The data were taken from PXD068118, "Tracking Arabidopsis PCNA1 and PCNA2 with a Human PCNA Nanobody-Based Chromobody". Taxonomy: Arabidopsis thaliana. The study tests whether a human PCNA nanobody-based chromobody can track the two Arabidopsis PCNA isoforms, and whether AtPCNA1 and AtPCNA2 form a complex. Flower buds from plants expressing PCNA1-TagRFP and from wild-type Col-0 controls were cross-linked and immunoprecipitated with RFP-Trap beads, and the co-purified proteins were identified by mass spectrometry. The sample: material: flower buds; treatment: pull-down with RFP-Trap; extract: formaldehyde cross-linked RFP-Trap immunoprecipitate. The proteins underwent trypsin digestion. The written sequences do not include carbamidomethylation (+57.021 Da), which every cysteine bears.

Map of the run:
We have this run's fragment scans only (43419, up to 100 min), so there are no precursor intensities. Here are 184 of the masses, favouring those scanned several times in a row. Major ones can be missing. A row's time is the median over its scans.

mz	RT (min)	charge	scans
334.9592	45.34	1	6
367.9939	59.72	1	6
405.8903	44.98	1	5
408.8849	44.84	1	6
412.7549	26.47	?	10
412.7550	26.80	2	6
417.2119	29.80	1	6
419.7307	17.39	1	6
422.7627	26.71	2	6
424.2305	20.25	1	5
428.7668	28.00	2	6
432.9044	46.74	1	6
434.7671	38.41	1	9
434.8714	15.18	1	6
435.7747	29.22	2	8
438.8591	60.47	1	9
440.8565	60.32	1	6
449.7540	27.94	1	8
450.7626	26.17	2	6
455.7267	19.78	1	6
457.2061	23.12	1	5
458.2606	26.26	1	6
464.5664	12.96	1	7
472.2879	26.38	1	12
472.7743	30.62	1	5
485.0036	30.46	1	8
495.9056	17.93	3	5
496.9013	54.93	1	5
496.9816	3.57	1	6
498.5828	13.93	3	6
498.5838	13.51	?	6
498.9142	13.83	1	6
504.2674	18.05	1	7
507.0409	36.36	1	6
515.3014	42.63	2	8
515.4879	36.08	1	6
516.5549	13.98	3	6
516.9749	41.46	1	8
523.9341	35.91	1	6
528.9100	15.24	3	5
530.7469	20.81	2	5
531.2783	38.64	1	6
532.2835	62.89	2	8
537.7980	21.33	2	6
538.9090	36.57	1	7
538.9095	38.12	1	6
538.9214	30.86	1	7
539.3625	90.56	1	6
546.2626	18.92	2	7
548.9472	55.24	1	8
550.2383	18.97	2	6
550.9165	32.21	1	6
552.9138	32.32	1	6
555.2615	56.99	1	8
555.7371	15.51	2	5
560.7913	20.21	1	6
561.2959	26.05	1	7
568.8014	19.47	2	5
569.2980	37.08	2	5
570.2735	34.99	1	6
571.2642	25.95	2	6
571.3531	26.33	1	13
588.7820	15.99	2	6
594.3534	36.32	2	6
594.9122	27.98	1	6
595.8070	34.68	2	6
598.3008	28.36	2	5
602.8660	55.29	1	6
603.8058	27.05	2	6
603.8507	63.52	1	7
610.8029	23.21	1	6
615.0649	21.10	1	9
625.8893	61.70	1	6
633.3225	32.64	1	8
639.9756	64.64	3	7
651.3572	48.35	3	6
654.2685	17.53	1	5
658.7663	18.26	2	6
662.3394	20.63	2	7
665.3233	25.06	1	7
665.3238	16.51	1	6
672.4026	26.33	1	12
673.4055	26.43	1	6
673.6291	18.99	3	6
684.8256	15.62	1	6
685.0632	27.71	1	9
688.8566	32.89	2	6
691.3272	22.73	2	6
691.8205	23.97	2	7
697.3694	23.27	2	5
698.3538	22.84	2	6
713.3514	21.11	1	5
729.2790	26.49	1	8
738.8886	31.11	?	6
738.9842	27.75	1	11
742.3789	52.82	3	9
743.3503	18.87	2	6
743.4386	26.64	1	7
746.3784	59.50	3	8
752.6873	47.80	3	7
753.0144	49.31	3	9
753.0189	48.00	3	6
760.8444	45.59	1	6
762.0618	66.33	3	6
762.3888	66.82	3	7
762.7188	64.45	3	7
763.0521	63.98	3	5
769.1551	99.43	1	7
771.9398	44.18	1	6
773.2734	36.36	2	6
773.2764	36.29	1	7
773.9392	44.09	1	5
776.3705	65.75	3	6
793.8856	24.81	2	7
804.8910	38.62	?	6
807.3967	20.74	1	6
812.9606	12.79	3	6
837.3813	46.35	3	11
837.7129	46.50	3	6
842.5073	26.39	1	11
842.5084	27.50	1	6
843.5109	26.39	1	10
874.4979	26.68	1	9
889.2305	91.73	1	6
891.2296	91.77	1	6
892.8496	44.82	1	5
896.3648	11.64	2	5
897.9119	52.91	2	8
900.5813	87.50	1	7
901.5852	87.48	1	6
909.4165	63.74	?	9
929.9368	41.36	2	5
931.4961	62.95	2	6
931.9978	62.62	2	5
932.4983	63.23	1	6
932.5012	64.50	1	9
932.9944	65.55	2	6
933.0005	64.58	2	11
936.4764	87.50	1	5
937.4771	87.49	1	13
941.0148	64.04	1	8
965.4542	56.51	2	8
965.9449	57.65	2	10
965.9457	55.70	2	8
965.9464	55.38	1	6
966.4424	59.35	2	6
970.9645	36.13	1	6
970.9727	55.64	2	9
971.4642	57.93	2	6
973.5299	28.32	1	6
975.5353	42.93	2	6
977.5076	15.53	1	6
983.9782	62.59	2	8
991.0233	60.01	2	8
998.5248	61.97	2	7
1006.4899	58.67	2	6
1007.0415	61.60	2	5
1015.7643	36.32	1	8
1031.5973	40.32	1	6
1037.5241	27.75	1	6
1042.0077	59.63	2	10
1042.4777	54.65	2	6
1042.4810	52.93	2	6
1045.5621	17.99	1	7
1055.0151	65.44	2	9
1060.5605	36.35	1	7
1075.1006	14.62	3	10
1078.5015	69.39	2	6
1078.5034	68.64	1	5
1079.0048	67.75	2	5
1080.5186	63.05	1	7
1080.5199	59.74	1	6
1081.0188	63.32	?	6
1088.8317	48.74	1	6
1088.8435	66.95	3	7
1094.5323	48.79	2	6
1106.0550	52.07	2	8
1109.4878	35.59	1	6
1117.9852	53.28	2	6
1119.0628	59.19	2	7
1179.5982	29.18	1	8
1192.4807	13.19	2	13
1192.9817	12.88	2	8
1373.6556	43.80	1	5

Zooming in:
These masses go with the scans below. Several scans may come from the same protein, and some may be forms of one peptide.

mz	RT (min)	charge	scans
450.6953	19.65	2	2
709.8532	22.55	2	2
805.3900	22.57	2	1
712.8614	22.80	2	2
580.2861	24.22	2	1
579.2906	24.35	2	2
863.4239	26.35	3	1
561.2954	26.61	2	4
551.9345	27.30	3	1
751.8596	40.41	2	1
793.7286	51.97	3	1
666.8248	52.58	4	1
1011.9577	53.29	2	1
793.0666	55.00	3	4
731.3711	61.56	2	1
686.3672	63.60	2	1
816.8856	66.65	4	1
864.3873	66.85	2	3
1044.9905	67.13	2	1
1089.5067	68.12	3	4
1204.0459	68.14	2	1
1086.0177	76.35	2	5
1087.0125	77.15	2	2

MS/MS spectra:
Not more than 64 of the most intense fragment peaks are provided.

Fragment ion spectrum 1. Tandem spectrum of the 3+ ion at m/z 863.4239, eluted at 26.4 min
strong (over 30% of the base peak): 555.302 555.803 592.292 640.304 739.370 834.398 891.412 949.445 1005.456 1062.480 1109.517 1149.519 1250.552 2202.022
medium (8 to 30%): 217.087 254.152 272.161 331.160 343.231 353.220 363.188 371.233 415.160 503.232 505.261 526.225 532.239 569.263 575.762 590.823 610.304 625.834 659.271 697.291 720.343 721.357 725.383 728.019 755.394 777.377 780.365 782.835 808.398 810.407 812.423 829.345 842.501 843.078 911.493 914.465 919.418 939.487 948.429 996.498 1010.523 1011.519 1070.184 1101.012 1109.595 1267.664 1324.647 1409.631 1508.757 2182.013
Assigned peaks:
363.188,y3 +ESK
505.261,y5 +AA
592.292,y6 +S
720.343,y8 +GA
777.377,y9 +G
834.398,y10 +G
891.412,y11 +G
948.429,y12 +G
1005.456,y13 +G
503.232,y13 2+
1062.480,y14 +G
1149.519,y15 +S
1250.552,y16 +T
1109.517,y29 2+
272.161,b3 +LAS
371.233,b4 +V
939.487,b12
1010.523,b13 +A
1109.595,b14 +V
1267.664,b16 +AS
1101.012,y29-NH3 2+
254.152,b3-H2O
353.220,b4-H2O
1508.757,b19-H2O
343.231,a4
911.493,a12
331.160,internal ASAT
Top candidate: LASVPSGGGGGVAVASATSGGGGGGGASAAESK, probability 99%

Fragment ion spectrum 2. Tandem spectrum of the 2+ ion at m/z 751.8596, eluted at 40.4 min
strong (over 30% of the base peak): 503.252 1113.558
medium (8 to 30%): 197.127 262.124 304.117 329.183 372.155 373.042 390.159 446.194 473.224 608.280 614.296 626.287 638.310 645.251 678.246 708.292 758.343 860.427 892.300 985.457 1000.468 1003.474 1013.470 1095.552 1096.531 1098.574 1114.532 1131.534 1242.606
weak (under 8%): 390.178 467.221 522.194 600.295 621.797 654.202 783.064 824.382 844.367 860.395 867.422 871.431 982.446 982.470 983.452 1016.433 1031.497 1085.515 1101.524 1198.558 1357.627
Assigned peaks:
390.159,y4
503.252,y5 +L
867.422,y8 +HNL
1131.534,y10 +TY
473.224,b4
1000.468,b8
1113.558,b9 +L
1242.606,b10 +E
621.797,b10 2+
372.155,y4-H2O
1013.470,y9-NH3
1114.532,y10-NH3
982.470,b8-H2O
983.452,b8-NH3
1095.552,b9-H2O
1096.531,b9-NH3
Top candidate: EIETYHNLLEGGQ, probability 99%

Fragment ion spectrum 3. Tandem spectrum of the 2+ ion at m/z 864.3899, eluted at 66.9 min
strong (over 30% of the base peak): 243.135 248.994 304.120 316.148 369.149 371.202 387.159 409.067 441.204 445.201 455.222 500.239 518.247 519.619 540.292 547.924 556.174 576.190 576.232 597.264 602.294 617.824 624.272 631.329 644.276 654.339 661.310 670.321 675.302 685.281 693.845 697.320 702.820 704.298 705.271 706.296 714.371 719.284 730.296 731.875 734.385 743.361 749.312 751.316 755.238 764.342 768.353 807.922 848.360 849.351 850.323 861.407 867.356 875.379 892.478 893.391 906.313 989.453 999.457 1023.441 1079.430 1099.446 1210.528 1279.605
Assigned peaks:
518.247,y4
631.329,y5 +L
861.407,y7 +ET
316.148,b3 +SDL
445.201,b4 +E
576.232,b5 +M
704.298,b6 +Q
867.356,b7 +Y
1210.528,b10 +ETL
243.135,y2-H2O
500.239,y4-H2O
714.371,y6-H2O
849.351,b7-H2O
850.323,b7-NH3
1079.430,b9-H2O
Top candidate: SDLEMQYETLQEEL, probability 99%

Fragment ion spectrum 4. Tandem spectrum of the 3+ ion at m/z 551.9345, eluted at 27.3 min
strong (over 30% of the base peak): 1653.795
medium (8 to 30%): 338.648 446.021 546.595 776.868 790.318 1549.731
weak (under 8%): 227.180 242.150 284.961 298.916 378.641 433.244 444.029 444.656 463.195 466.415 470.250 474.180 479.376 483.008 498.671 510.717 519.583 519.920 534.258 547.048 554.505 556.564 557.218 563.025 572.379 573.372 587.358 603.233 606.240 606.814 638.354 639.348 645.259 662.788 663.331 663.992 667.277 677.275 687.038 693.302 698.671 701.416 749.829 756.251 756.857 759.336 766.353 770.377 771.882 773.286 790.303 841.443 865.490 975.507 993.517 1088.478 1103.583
Assigned peaks:
572.379,y5
701.416,y6 +E
993.517,y8 +EY
639.348,y10 2+ +RQ
770.377,y12 2+ +DM[Oxidation]
790.318,b6
975.507,y8-H2O
1103.583,y9-H2O
773.286,b6-NH3
1653.795,precursor
Top candidate: NDM[Oxidation]RQEYEQLIAK, probability 90%

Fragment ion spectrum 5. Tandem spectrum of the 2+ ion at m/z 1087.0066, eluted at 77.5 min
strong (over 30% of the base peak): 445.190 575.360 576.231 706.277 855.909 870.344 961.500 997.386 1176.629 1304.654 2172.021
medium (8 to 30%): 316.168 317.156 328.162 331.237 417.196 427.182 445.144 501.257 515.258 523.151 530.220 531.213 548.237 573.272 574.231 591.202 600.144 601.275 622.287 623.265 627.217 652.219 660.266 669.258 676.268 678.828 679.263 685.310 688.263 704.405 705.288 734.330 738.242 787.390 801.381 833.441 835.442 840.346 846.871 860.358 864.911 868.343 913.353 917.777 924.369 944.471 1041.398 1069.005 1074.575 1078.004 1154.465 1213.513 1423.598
Assigned peaks:
331.237,y3 +ALK
575.360,y5 +LM
704.405,y6 +E
833.441,y7 +E
961.500,y8 +Q
1074.575,y9 +L
1304.654,y11 +ET
445.190,b4
576.231,b5 +M
705.288,b6 +Q[Deamidated]
868.343,b7 +Y
997.386,b8 +E
944.471,y8-NH3
855.909,y14-NH3 2+
427.182,b4-H2O
688.263,b6-NH3
417.196,a4
548.237,a5
840.346,a7
1078.004,precursor-NH3 2+
2172.021,precursor
316.168,internal LMA
Top candidate: SDLEMQ[Deamidated]YETLQEELMALK selected as M+1, probability 85% / SDLEMQ[Deamidated]YETLQ[Deamidated]EELMALK, probability 5%

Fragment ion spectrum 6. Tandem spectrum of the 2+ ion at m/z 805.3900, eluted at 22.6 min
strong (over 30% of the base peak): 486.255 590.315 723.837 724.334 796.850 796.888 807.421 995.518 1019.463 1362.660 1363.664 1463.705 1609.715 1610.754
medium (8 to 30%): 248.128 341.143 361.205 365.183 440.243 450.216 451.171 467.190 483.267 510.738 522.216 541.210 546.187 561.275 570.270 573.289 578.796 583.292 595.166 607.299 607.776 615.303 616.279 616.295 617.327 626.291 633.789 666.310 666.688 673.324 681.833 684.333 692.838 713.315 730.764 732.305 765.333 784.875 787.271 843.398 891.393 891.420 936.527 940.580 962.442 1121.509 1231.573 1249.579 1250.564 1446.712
Assigned peaks:
248.128,y2 +TQ
361.205,y3 +I
590.315,y5 +TQ
486.255,b4
891.420,b7 +NQY
510.738,b8 2+ +E
1121.509,b9 +T
1249.579,b10 +Q
1362.660,b11 +I
681.833,b11 2+
1463.705,b12 +T
573.289,y5-NH3
1231.573,b10-H2O
616.279,b10-H2O 2+
673.324,b11-NH3 2+
723.837,b12-NH3 2+
796.888,precursor-NH3 2+
724.334,b12-NH3 2+ iso1
1363.664,b11 iso1
Top candidate: KDIENQYETQITQ, probability 99%

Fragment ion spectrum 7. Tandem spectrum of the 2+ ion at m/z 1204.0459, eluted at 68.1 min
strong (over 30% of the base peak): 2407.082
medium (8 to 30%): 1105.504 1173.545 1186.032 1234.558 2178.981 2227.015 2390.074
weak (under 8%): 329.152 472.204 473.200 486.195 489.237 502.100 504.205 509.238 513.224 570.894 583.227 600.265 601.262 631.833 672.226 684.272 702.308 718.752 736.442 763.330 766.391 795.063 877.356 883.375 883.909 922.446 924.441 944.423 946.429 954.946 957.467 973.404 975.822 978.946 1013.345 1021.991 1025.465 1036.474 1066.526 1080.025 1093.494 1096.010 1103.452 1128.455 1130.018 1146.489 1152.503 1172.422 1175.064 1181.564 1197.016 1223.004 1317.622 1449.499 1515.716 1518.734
Assigned peaks:
702.308,y7
944.423,y9 +IE
1173.545,y11 +TQ
1515.716,y14 +TQI
1025.465,y18 2+
2178.981,y19 +E
472.204,b4
600.265,b5 +Q
763.330,b6 +Y
1234.558,b10
583.227,b5-NH3
1103.452,b9-H2O
1317.622,b11-H2O
2227.015,b19-H2O
2407.082,precursor
509.238,internal IEHE
Top candidate: DIENQYETQITQIEHEVSSSG, probability 90%

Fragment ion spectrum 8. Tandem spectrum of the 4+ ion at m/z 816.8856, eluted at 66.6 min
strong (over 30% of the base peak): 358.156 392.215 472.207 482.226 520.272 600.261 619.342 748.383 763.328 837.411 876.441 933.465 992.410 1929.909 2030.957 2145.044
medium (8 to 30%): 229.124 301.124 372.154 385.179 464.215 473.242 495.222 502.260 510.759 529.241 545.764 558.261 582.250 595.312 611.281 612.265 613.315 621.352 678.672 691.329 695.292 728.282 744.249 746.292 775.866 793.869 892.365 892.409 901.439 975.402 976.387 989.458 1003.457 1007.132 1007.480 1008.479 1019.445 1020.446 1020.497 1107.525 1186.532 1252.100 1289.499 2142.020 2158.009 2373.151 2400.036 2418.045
Relative to scan 7, the neutral mass is about 857.44 Da heavier. The peaks in common include scan 7's b4, b5 and b6. Shifted by that mass: scan 7's y11 to 2030.957 (y19 here), y14 to 2373.151 (y22 here).
Assigned peaks:
392.215,y4
520.272,y5 +Q
619.342,y6 +V
748.383,y7 +E
876.441,y8 +Q
933.465,y9 +G
1020.497,y10 +S
510.759,y10 2+
1107.525,y11 +S
901.439,y17 2+
1929.909,y18 +Q
2030.957,y19 +T
2373.151,y22 +TQI
358.156,b3 +DIE
472.207,b4 +N
600.261,b5 +Q
763.328,b6 +Y
892.365,b7 +E
2158.009,b18
502.260,y5-H2O
1003.457,y10-NH3
1007.480,y19-NH3 2+
582.250,b5-H2O
746.292,b6-NH3
975.402,b8-H2O
976.387,b8-NH3
1186.532,b21-NH3 2+
372.154,internal ENQ
495.222,internal EHEV
Top candidate: DIENQYETQITQIEHEVSSSGQEVQSSAK, probability 99%

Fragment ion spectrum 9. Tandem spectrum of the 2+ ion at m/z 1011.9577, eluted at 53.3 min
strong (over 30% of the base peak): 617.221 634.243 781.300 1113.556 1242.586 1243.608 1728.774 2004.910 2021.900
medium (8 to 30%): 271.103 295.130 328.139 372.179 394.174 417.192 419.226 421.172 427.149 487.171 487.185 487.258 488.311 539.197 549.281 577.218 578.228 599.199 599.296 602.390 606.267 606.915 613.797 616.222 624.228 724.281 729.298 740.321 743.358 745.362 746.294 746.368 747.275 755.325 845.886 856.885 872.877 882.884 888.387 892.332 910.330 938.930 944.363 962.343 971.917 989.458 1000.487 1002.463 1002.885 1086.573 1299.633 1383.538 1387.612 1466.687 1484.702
Against scan 2, this peptide measures about 520.20 Da heavier. Recurring here: that scan's b8, b9 and b10. Shifted by that mass: scan 2's y8 to 1387.612 (y12 here).
Assigned peaks:
295.130,y2 +FE
539.197,y4 +ED
724.281,y6 +GQ
781.300,y7 +G
910.330,y8 +E
1387.612,y12
372.179,b3 +EIE
1000.487,b8
1113.556,b9 +L
1242.586,b10 +E
1299.633,b11 +G
1484.702,b13 +GQ
1728.774,b15 +ED
892.332,y8-H2O
938.930,y16-NH3 2+
755.325,b6-H2O
1466.687,b13-H2O
Top candidate: EIETYHNLLEGGQEDFE, probability 99%

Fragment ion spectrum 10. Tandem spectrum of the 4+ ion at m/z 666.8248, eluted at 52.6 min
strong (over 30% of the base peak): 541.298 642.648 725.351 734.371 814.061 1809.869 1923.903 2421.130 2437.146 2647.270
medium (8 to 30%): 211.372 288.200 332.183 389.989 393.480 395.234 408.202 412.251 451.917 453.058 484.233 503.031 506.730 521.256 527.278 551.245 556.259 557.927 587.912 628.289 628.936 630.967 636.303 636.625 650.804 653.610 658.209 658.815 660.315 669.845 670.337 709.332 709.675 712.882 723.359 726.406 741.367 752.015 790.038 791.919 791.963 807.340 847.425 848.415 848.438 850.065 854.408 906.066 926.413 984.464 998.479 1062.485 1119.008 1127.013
Assigned peaks:
854.408,y6
669.845,y10 2+
734.371,y11 2+ +E
848.415,y13 2+ +DL
1809.869,y14 +N
1923.903,y15 +N
1062.485,y17 2+ +EA
1127.013,y18 2+ +E
2437.146,y20 +AL
412.251,b4
541.298,b5 +E
670.337,b6 +E
741.367,b7 +A
725.351,y11-H2O 2+
395.234,b4-NH3
723.359,b7-H2O
Top candidate: VQALEEANNDLEN[Deamidated]KIQDWYDKK, probability 55% / VQALEEANNDLENKIQ[Deamidated]DWYDKK, probability 30%

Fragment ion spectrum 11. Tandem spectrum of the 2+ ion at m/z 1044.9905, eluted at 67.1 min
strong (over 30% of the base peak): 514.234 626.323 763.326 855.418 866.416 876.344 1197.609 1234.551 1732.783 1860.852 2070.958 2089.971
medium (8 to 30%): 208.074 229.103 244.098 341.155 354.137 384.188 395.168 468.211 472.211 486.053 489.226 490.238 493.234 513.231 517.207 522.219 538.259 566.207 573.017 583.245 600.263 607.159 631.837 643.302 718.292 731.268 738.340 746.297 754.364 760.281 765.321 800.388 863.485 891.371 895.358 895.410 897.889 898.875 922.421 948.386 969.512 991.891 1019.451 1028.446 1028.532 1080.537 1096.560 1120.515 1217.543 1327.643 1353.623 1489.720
Against scan 7, this peptide measures about 318.11 Da lighter. Shared peaks include that scan's b4, b5, b6 and b10. Moved by the same mass, divided by the ion's charge: that scan's y7 to 384.188 (y3 here), y9 to 626.323 (y5 here), y11 to 855.418 (y7 here), y14 to 1197.609 (y10 here), y18 2+ to 866.416 (y14 2+ here).
Assigned peaks:
384.188,y3 +HEV
513.231,y4 +E
626.323,y5 +I
754.364,y6 +Q
855.418,y7 +T
1096.560,y9 +QI
1197.609,y10 +T
1489.720,y12 +YE
866.416,y14 2+ +NQ
1860.852,y15 +E
472.211,b4
600.263,b5 +Q
763.326,b6 +Y
1234.551,b10
800.388,y13-H2O 2+
922.421,y15-NH3 2+
583.245,b5-NH3
746.297,b6-NH3
1217.543,b10-NH3
522.219,internal QYET
Top candidate: DIENQYETQITQIEHEV, probability 99%

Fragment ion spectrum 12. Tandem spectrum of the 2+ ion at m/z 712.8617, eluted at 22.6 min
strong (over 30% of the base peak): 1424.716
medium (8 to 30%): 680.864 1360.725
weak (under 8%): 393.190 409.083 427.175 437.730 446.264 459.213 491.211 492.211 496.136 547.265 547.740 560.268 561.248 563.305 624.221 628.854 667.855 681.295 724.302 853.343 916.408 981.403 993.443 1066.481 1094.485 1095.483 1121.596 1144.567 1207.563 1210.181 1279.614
Assigned peaks:
561.248,b4
724.302,b5 +Y
853.343,b6 +E
427.175,b6 2+
981.403,b7 +Q
491.211,b7 2+
1094.485,b8 +L
547.740,b8 2+
1207.563,b9 +I
680.864,precursor-CH4SO 2+
1424.716,precursor
Top candidate: M[Oxidation]RQEYEQLIAK, probability 90%

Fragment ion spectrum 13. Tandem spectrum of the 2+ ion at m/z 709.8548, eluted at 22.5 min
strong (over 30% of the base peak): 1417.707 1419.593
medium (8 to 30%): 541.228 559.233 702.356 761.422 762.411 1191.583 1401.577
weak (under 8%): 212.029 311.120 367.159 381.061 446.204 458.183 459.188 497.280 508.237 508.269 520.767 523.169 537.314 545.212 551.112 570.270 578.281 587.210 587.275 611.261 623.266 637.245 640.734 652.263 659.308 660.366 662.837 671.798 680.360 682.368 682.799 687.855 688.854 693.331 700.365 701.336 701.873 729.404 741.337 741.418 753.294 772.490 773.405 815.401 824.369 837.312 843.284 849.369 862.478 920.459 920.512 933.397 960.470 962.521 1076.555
Assigned peaks:
660.366,y5
761.422,y6 +T
1076.555,y9 +DTV
1191.583,y10 +D
458.183,b4
559.233,b5 +T
541.228,b5-H2O
741.337,b7-H2O
Top candidate: NLDDTVTDEKLR, probability 90%

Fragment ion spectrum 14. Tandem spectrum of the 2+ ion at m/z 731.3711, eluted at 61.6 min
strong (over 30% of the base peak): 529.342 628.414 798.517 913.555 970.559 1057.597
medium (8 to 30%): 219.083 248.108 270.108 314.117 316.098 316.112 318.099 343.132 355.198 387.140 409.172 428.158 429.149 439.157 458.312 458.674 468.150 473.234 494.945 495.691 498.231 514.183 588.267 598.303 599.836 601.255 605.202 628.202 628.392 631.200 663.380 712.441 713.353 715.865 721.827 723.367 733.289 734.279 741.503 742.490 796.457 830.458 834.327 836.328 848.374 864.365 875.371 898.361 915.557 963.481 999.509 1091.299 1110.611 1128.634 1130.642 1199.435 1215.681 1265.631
Assigned peaks:
458.312,y4
529.342,y5 +A
628.414,y6 +V
741.503,y7 +I
798.517,y8 +G
913.555,y9 +D
970.559,y10 +G
1057.597,y11 +S
1128.634,y12 +A
1215.681,y13 +S
834.327,b9
1110.611,y12-H2O
599.836,y13-NH3 2+
316.098,b3-H2O
387.140,b4-H2O
219.083,a2
Top candidate: DMSASGDGIVAGLIR, probability 99%

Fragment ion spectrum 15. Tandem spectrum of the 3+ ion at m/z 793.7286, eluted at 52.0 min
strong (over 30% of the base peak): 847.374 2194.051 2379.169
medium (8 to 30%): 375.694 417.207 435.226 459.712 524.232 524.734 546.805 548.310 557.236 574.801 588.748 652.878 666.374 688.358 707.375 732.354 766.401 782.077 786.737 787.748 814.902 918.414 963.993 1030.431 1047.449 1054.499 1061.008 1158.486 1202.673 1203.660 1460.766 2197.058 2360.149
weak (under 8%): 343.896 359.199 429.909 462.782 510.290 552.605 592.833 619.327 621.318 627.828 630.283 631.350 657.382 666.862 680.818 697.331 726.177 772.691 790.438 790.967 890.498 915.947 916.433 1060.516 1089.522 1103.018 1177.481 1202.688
Assigned peaks:
732.354,y6
847.374,y7 +N[Deamidated]
918.414,y8 +A
459.712,y8 2+
1047.449,y9 +E
524.232,y9 2+
588.748,y10 2+ +E
680.818,y12 2+ +AL
915.947,y16 2+
2194.051,y19 +SYL
435.226,b4
548.310,b5 +L
890.498,b8 +DKV
1202.673,b11 +QAL
666.374,b12 2+ +E
1460.766,b13 +E
766.401,b14 2+ +A
1030.431,y9-NH3
1158.486,y10-H2O
417.207,b4-H2O
592.833,b11-H2O 2+
814.902,b15-H2O 2+
524.734,y9 2+ iso1
Top candidate: LASYLDKVQALEEAN[Deamidated]NDLENK selected as M+1, probability 90%

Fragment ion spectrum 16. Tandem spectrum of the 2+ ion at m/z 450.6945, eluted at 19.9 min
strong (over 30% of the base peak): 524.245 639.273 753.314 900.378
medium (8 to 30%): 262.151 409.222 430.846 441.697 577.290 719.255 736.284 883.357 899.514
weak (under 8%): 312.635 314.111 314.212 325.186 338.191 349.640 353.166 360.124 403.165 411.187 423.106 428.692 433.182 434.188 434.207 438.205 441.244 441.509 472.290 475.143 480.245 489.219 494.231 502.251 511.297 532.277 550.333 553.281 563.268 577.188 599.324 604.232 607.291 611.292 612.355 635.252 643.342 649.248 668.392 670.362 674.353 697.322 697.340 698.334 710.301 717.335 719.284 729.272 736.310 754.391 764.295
Assigned peaks:
262.151,y2 +SR
409.222,y3 +F
524.245,y4 +D
639.273,y5 +D
753.314,y6 +N
736.284,y6-NH3
360.124,b3-NH3
475.143,b4-NH3
441.697,precursor-H2O 2+
900.378,precursor
Top candidate: FNDDFSR, probability 99%

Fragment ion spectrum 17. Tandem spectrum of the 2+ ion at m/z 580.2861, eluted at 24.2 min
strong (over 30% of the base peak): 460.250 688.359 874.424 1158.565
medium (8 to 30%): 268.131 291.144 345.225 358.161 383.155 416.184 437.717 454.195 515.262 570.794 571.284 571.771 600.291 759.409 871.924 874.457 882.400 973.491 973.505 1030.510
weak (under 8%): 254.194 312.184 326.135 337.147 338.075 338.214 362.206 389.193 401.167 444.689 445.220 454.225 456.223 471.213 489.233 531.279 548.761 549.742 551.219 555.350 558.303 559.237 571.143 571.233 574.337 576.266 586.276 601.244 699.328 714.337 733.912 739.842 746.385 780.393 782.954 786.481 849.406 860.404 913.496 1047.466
Assigned peaks:
345.225,y3 +GLR
460.250,y4 +N[Deamidated]
688.359,y6 +DI
759.409,y7 +A
874.424,y8 +D
437.717,y8 2+
973.491,y9 +V
1030.510,y10 +G
401.167,b4
268.131,b3-H2O
383.155,b4-H2O
454.195,b5-H2O
571.284,precursor-H2O 2+
571.771,precursor-NH3 2+
Top candidate: Q[Deamidated]GVDADIN[Deamidated]GLR, probability 50% / QGVDADIN[Deamidated]GLR selected as M+1, probability 45%

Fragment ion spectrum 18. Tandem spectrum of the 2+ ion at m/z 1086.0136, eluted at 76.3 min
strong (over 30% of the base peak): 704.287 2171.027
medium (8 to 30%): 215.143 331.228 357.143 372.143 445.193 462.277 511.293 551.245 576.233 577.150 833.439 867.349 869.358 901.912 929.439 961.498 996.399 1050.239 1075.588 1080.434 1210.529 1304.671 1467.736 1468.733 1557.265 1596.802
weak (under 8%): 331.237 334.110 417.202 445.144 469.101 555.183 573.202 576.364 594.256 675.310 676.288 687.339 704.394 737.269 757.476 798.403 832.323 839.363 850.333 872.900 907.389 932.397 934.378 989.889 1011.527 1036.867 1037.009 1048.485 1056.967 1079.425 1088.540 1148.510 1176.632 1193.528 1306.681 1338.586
Relative to scan 3, this peptide measures about 443.25 Da heavier. Shared peaks include that scan's b4, b5, b6, b7 and b10. Moved by the same mass: that scan's y4 to 961.498 (y8 here), y7 to 1304.671 (y11 here).
Assigned peaks:
331.237,y3 +ALK
462.277,y4 +M
704.394,y6 +EL
833.439,y7 +E
961.498,y8 +Q
1304.671,y11 +ETL
1467.736,y12 +Y
798.403,y13 2+ +Q
445.193,b4
576.233,b5 +M
704.287,b6 +Q
867.349,b7 +Y
996.399,b8 +E
1210.529,b10 +TL
1338.586,b11 +Q
850.333,b7-NH3
1079.425,b9-H2O
1080.434,b9-NH3
839.363,a7
2171.027,precursor
1468.733,y12 iso1
Top candidate: SDLEMQYETLQEELMALK, probability 99%

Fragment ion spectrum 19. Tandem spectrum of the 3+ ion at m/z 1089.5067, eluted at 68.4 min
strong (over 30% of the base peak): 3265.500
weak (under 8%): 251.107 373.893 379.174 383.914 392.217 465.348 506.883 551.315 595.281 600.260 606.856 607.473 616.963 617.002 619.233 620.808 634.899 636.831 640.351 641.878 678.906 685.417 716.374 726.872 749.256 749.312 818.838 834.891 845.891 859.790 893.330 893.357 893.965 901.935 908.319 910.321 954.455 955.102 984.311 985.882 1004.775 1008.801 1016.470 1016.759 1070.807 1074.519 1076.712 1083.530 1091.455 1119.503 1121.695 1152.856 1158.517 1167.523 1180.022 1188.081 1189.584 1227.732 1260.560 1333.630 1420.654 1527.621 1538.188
Assigned peaks:
392.217,y4
901.935,y17 2+
1016.470,y19 2+ +TQ
1333.630,y24 2+
600.260,b5
3265.500,precursor
Top candidate: DIENQYETQITQIEHEVSSSGQ[Deamidated]EVQSSAK selected as M+1, probability 35%

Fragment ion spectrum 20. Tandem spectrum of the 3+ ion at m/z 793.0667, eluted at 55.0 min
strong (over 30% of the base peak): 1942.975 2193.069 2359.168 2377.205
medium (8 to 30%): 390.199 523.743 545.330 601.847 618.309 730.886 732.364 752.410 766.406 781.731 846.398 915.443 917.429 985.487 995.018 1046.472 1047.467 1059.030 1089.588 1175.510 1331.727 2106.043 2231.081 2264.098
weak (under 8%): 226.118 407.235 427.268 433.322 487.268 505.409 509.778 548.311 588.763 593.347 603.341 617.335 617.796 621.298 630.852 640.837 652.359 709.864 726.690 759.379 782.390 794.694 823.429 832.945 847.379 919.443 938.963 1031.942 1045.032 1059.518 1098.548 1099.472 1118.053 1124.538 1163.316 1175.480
Assigned peaks:
390.199,y3 +ENK
618.309,y5 +DL
732.364,y6 +N
846.398,y7 +N
917.429,y8 +A
1046.472,y9 +E
523.743,y9 2+
1175.510,y10 +E
915.443,y16 2+
1942.975,y17 +L
2106.043,y18 +Y
2193.069,y19 +S
2264.098,y20 +A
548.311,b5
509.778,b9 2+
1089.588,b10 +A
601.847,b11 2+ +L
1331.727,b12 +E
730.886,b13 2+ +E
766.406,b14 2+ +A
823.429,b15 2+ +N
1059.030,b19 2+
2231.081,b20 +N
985.487,b18-H2O 2+
2377.205,precursor
427.268,internal KVQA
Top candidate: LASYLDKVQALEEANNDLENK, probability 99%

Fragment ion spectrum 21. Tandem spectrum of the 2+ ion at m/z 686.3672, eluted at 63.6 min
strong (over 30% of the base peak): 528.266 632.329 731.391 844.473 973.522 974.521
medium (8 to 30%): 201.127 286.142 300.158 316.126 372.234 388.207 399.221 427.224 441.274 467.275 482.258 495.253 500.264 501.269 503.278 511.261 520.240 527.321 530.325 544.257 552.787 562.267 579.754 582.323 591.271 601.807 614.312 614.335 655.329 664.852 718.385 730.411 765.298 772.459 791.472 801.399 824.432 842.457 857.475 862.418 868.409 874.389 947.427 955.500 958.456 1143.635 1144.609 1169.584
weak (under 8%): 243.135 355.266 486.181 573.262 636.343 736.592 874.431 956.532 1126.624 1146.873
Assigned peaks:
503.278,y5
632.329,y6 +E
731.391,y7 +V
844.473,y8 +L
973.522,y9 +E
1143.635,y11 +GL
286.142,b3 +DLG
399.221,b4 +L
528.266,b5 +E
614.312,y6-H2O
955.500,y9-H2O
201.127,a2
243.135,internal LE
974.521,y9 iso1
Top candidate: DLGLELVEN[Deamidated]GLAK, probability 95%

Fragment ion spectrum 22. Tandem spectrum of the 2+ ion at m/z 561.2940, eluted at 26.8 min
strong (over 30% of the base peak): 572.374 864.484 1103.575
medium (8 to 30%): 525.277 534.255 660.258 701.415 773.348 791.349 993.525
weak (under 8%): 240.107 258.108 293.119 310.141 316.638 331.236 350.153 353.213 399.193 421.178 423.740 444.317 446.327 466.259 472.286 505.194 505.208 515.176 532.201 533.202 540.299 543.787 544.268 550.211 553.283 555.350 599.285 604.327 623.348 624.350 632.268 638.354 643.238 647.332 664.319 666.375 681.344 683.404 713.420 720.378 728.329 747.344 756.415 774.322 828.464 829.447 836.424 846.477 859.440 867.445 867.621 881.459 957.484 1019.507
Against scan 12, this peptide measures about 303.14 Da lighter. Moved by the same mass: scan 12's b4 to 258.108 (b2 here), b5 to 421.178 (b3 here), b6 to 550.211 (b4 here), b8 to 791.349 (b6 here).
Assigned peaks:
331.236,y3 +IAK
444.317,y4 +L
572.374,y5 +Q
701.415,y6 +E
864.484,y7 +Y
993.525,y8 +E
258.108,b2 +QE
421.178,b3 +Y
550.211,b4 +E
791.349,b6 +QL
555.350,y5-NH3
683.404,y6-H2O
846.477,y7-H2O
423.740,y7-H2O 2+
532.201,b4-H2O
660.258,b5-H2O
773.348,b6-H2O
774.322,b6-NH3
957.484,b8-H2O
534.255,internal YEQL
Top candidate: QEYEQLIAK, probability 99%

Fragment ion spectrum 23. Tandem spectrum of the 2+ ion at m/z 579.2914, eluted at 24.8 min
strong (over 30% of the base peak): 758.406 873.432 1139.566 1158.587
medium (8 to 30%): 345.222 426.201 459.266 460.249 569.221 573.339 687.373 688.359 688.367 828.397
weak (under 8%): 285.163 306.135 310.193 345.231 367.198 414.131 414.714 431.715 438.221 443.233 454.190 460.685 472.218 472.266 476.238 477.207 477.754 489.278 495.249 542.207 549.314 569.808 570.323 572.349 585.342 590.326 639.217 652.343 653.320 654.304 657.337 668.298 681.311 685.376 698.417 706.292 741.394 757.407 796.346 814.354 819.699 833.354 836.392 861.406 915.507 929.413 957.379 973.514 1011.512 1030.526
Assigned peaks:
345.222,y3 +GLR
459.266,y4 +N
572.349,y5 +I
687.373,y6 +D
758.406,y7 +A
873.432,y8 +D
741.394,y7-NH3
477.754,y9-H2O 2+
1011.512,y10-H2O
454.190,b5-NH3
569.221,b6-NH3
681.311,b7-H2O
796.346,b8-NH3
Top candidate: QGVDADINGLR, probability 90%

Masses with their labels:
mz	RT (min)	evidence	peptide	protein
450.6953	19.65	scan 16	FNDDFSR	lacZ
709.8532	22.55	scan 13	NLDDTVTDEKLR	PAB4
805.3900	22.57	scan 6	KDIENQYETQITQ	KRT9 of Homo sapiens (or a close relative), a contaminant
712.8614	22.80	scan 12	M[Oxidation]RQEYEQLIAK	KRT9 of Homo sapiens (or a close relative), a contaminant
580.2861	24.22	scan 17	Q[Deamidated]GVDADIN[Deamidated]GLR (uncertain)	KRT9 of Homo sapiens (or a close relative), a contaminant
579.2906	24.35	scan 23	QGVDADINGLR	KRT9 of Homo sapiens (or a close relative), a contaminant
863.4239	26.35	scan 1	LASVPSGGGGGVAVASATSGGGGGGGASAAESK	RPP2B
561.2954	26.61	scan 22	QEYEQLIAK	KRT9 of Homo sapiens (or a close relative), a contaminant
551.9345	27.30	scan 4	NDM[Oxidation]RQEYEQLIAK	KRT9 of Homo sapiens (or a close relative), a contaminant
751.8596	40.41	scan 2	EIETYHNLLEGGQ	KRT9 of Homo sapiens (or a close relative), a contaminant
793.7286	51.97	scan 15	LASYLDKVQALEEAN[Deamidated]NDLENK selected as M+1	KRT9 of Homo sapiens (or a close relative), a contaminant
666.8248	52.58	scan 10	VQALEEANNDLEN[Deamidated]KIQDWYDKK (site uncertain)	KRT9 of Homo sapiens (or a close relative), a contaminant
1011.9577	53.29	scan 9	EIETYHNLLEGGQEDFE	KRT9 of Homo sapiens (or a close relative), a contaminant
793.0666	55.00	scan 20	LASYLDKVQALEEANNDLENK	KRT9 of Homo sapiens (or a close relative), a contaminant
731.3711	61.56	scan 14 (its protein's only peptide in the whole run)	DMSASGDGIVAGLIR	FLN2 (rests on one peptide)
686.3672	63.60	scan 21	DLGLELVEN[Deamidated]GLAK	TSN1 (or a close relative)
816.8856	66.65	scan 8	DIENQYETQITQIEHEVSSSGQEVQSSAK	KRT9 of Homo sapiens (or a close relative), a contaminant
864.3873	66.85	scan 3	SDLEMQYETLQEEL	KRT9 of Homo sapiens (or a close relative), a contaminant
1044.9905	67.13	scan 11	DIENQYETQITQIEHEV	KRT9 of Homo sapiens (or a close relative), a contaminant
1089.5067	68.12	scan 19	DIENQYETQITQIEHEVSSSGQ[Deamidated]EVQSSAK selected as M+1 (only a guess)	KRT9 of Homo sapiens (or a close relative), a contaminant, if the peptide is right
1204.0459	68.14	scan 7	DIENQYETQITQIEHEVSSSG	KRT9 of Homo sapiens (or a close relative), a contaminant
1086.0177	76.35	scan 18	SDLEMQYETLQEELMALK	KRT9 of Homo sapiens (or a close relative), a contaminant
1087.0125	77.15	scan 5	SDLEMQ[Deamidated]YETLQEELMALK selected as M+1	KRT9 of Homo sapiens (or a close relative), a contaminant

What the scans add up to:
- Scans 2, 3, 4, 5, 6, 7, 8, 9, 10, 11, 12, 15, 17, 18, 20, 22 and 23: 14 peptides of Keratin, type I cytoskeletal 9 (KRT9, P35527, Homo sapiens), a common contaminant. These scans cover residues 164-192, 251-261, 272-289, 324-336, 339-368 and 450-466 of its 623 residues. Scan 19 may belong here too.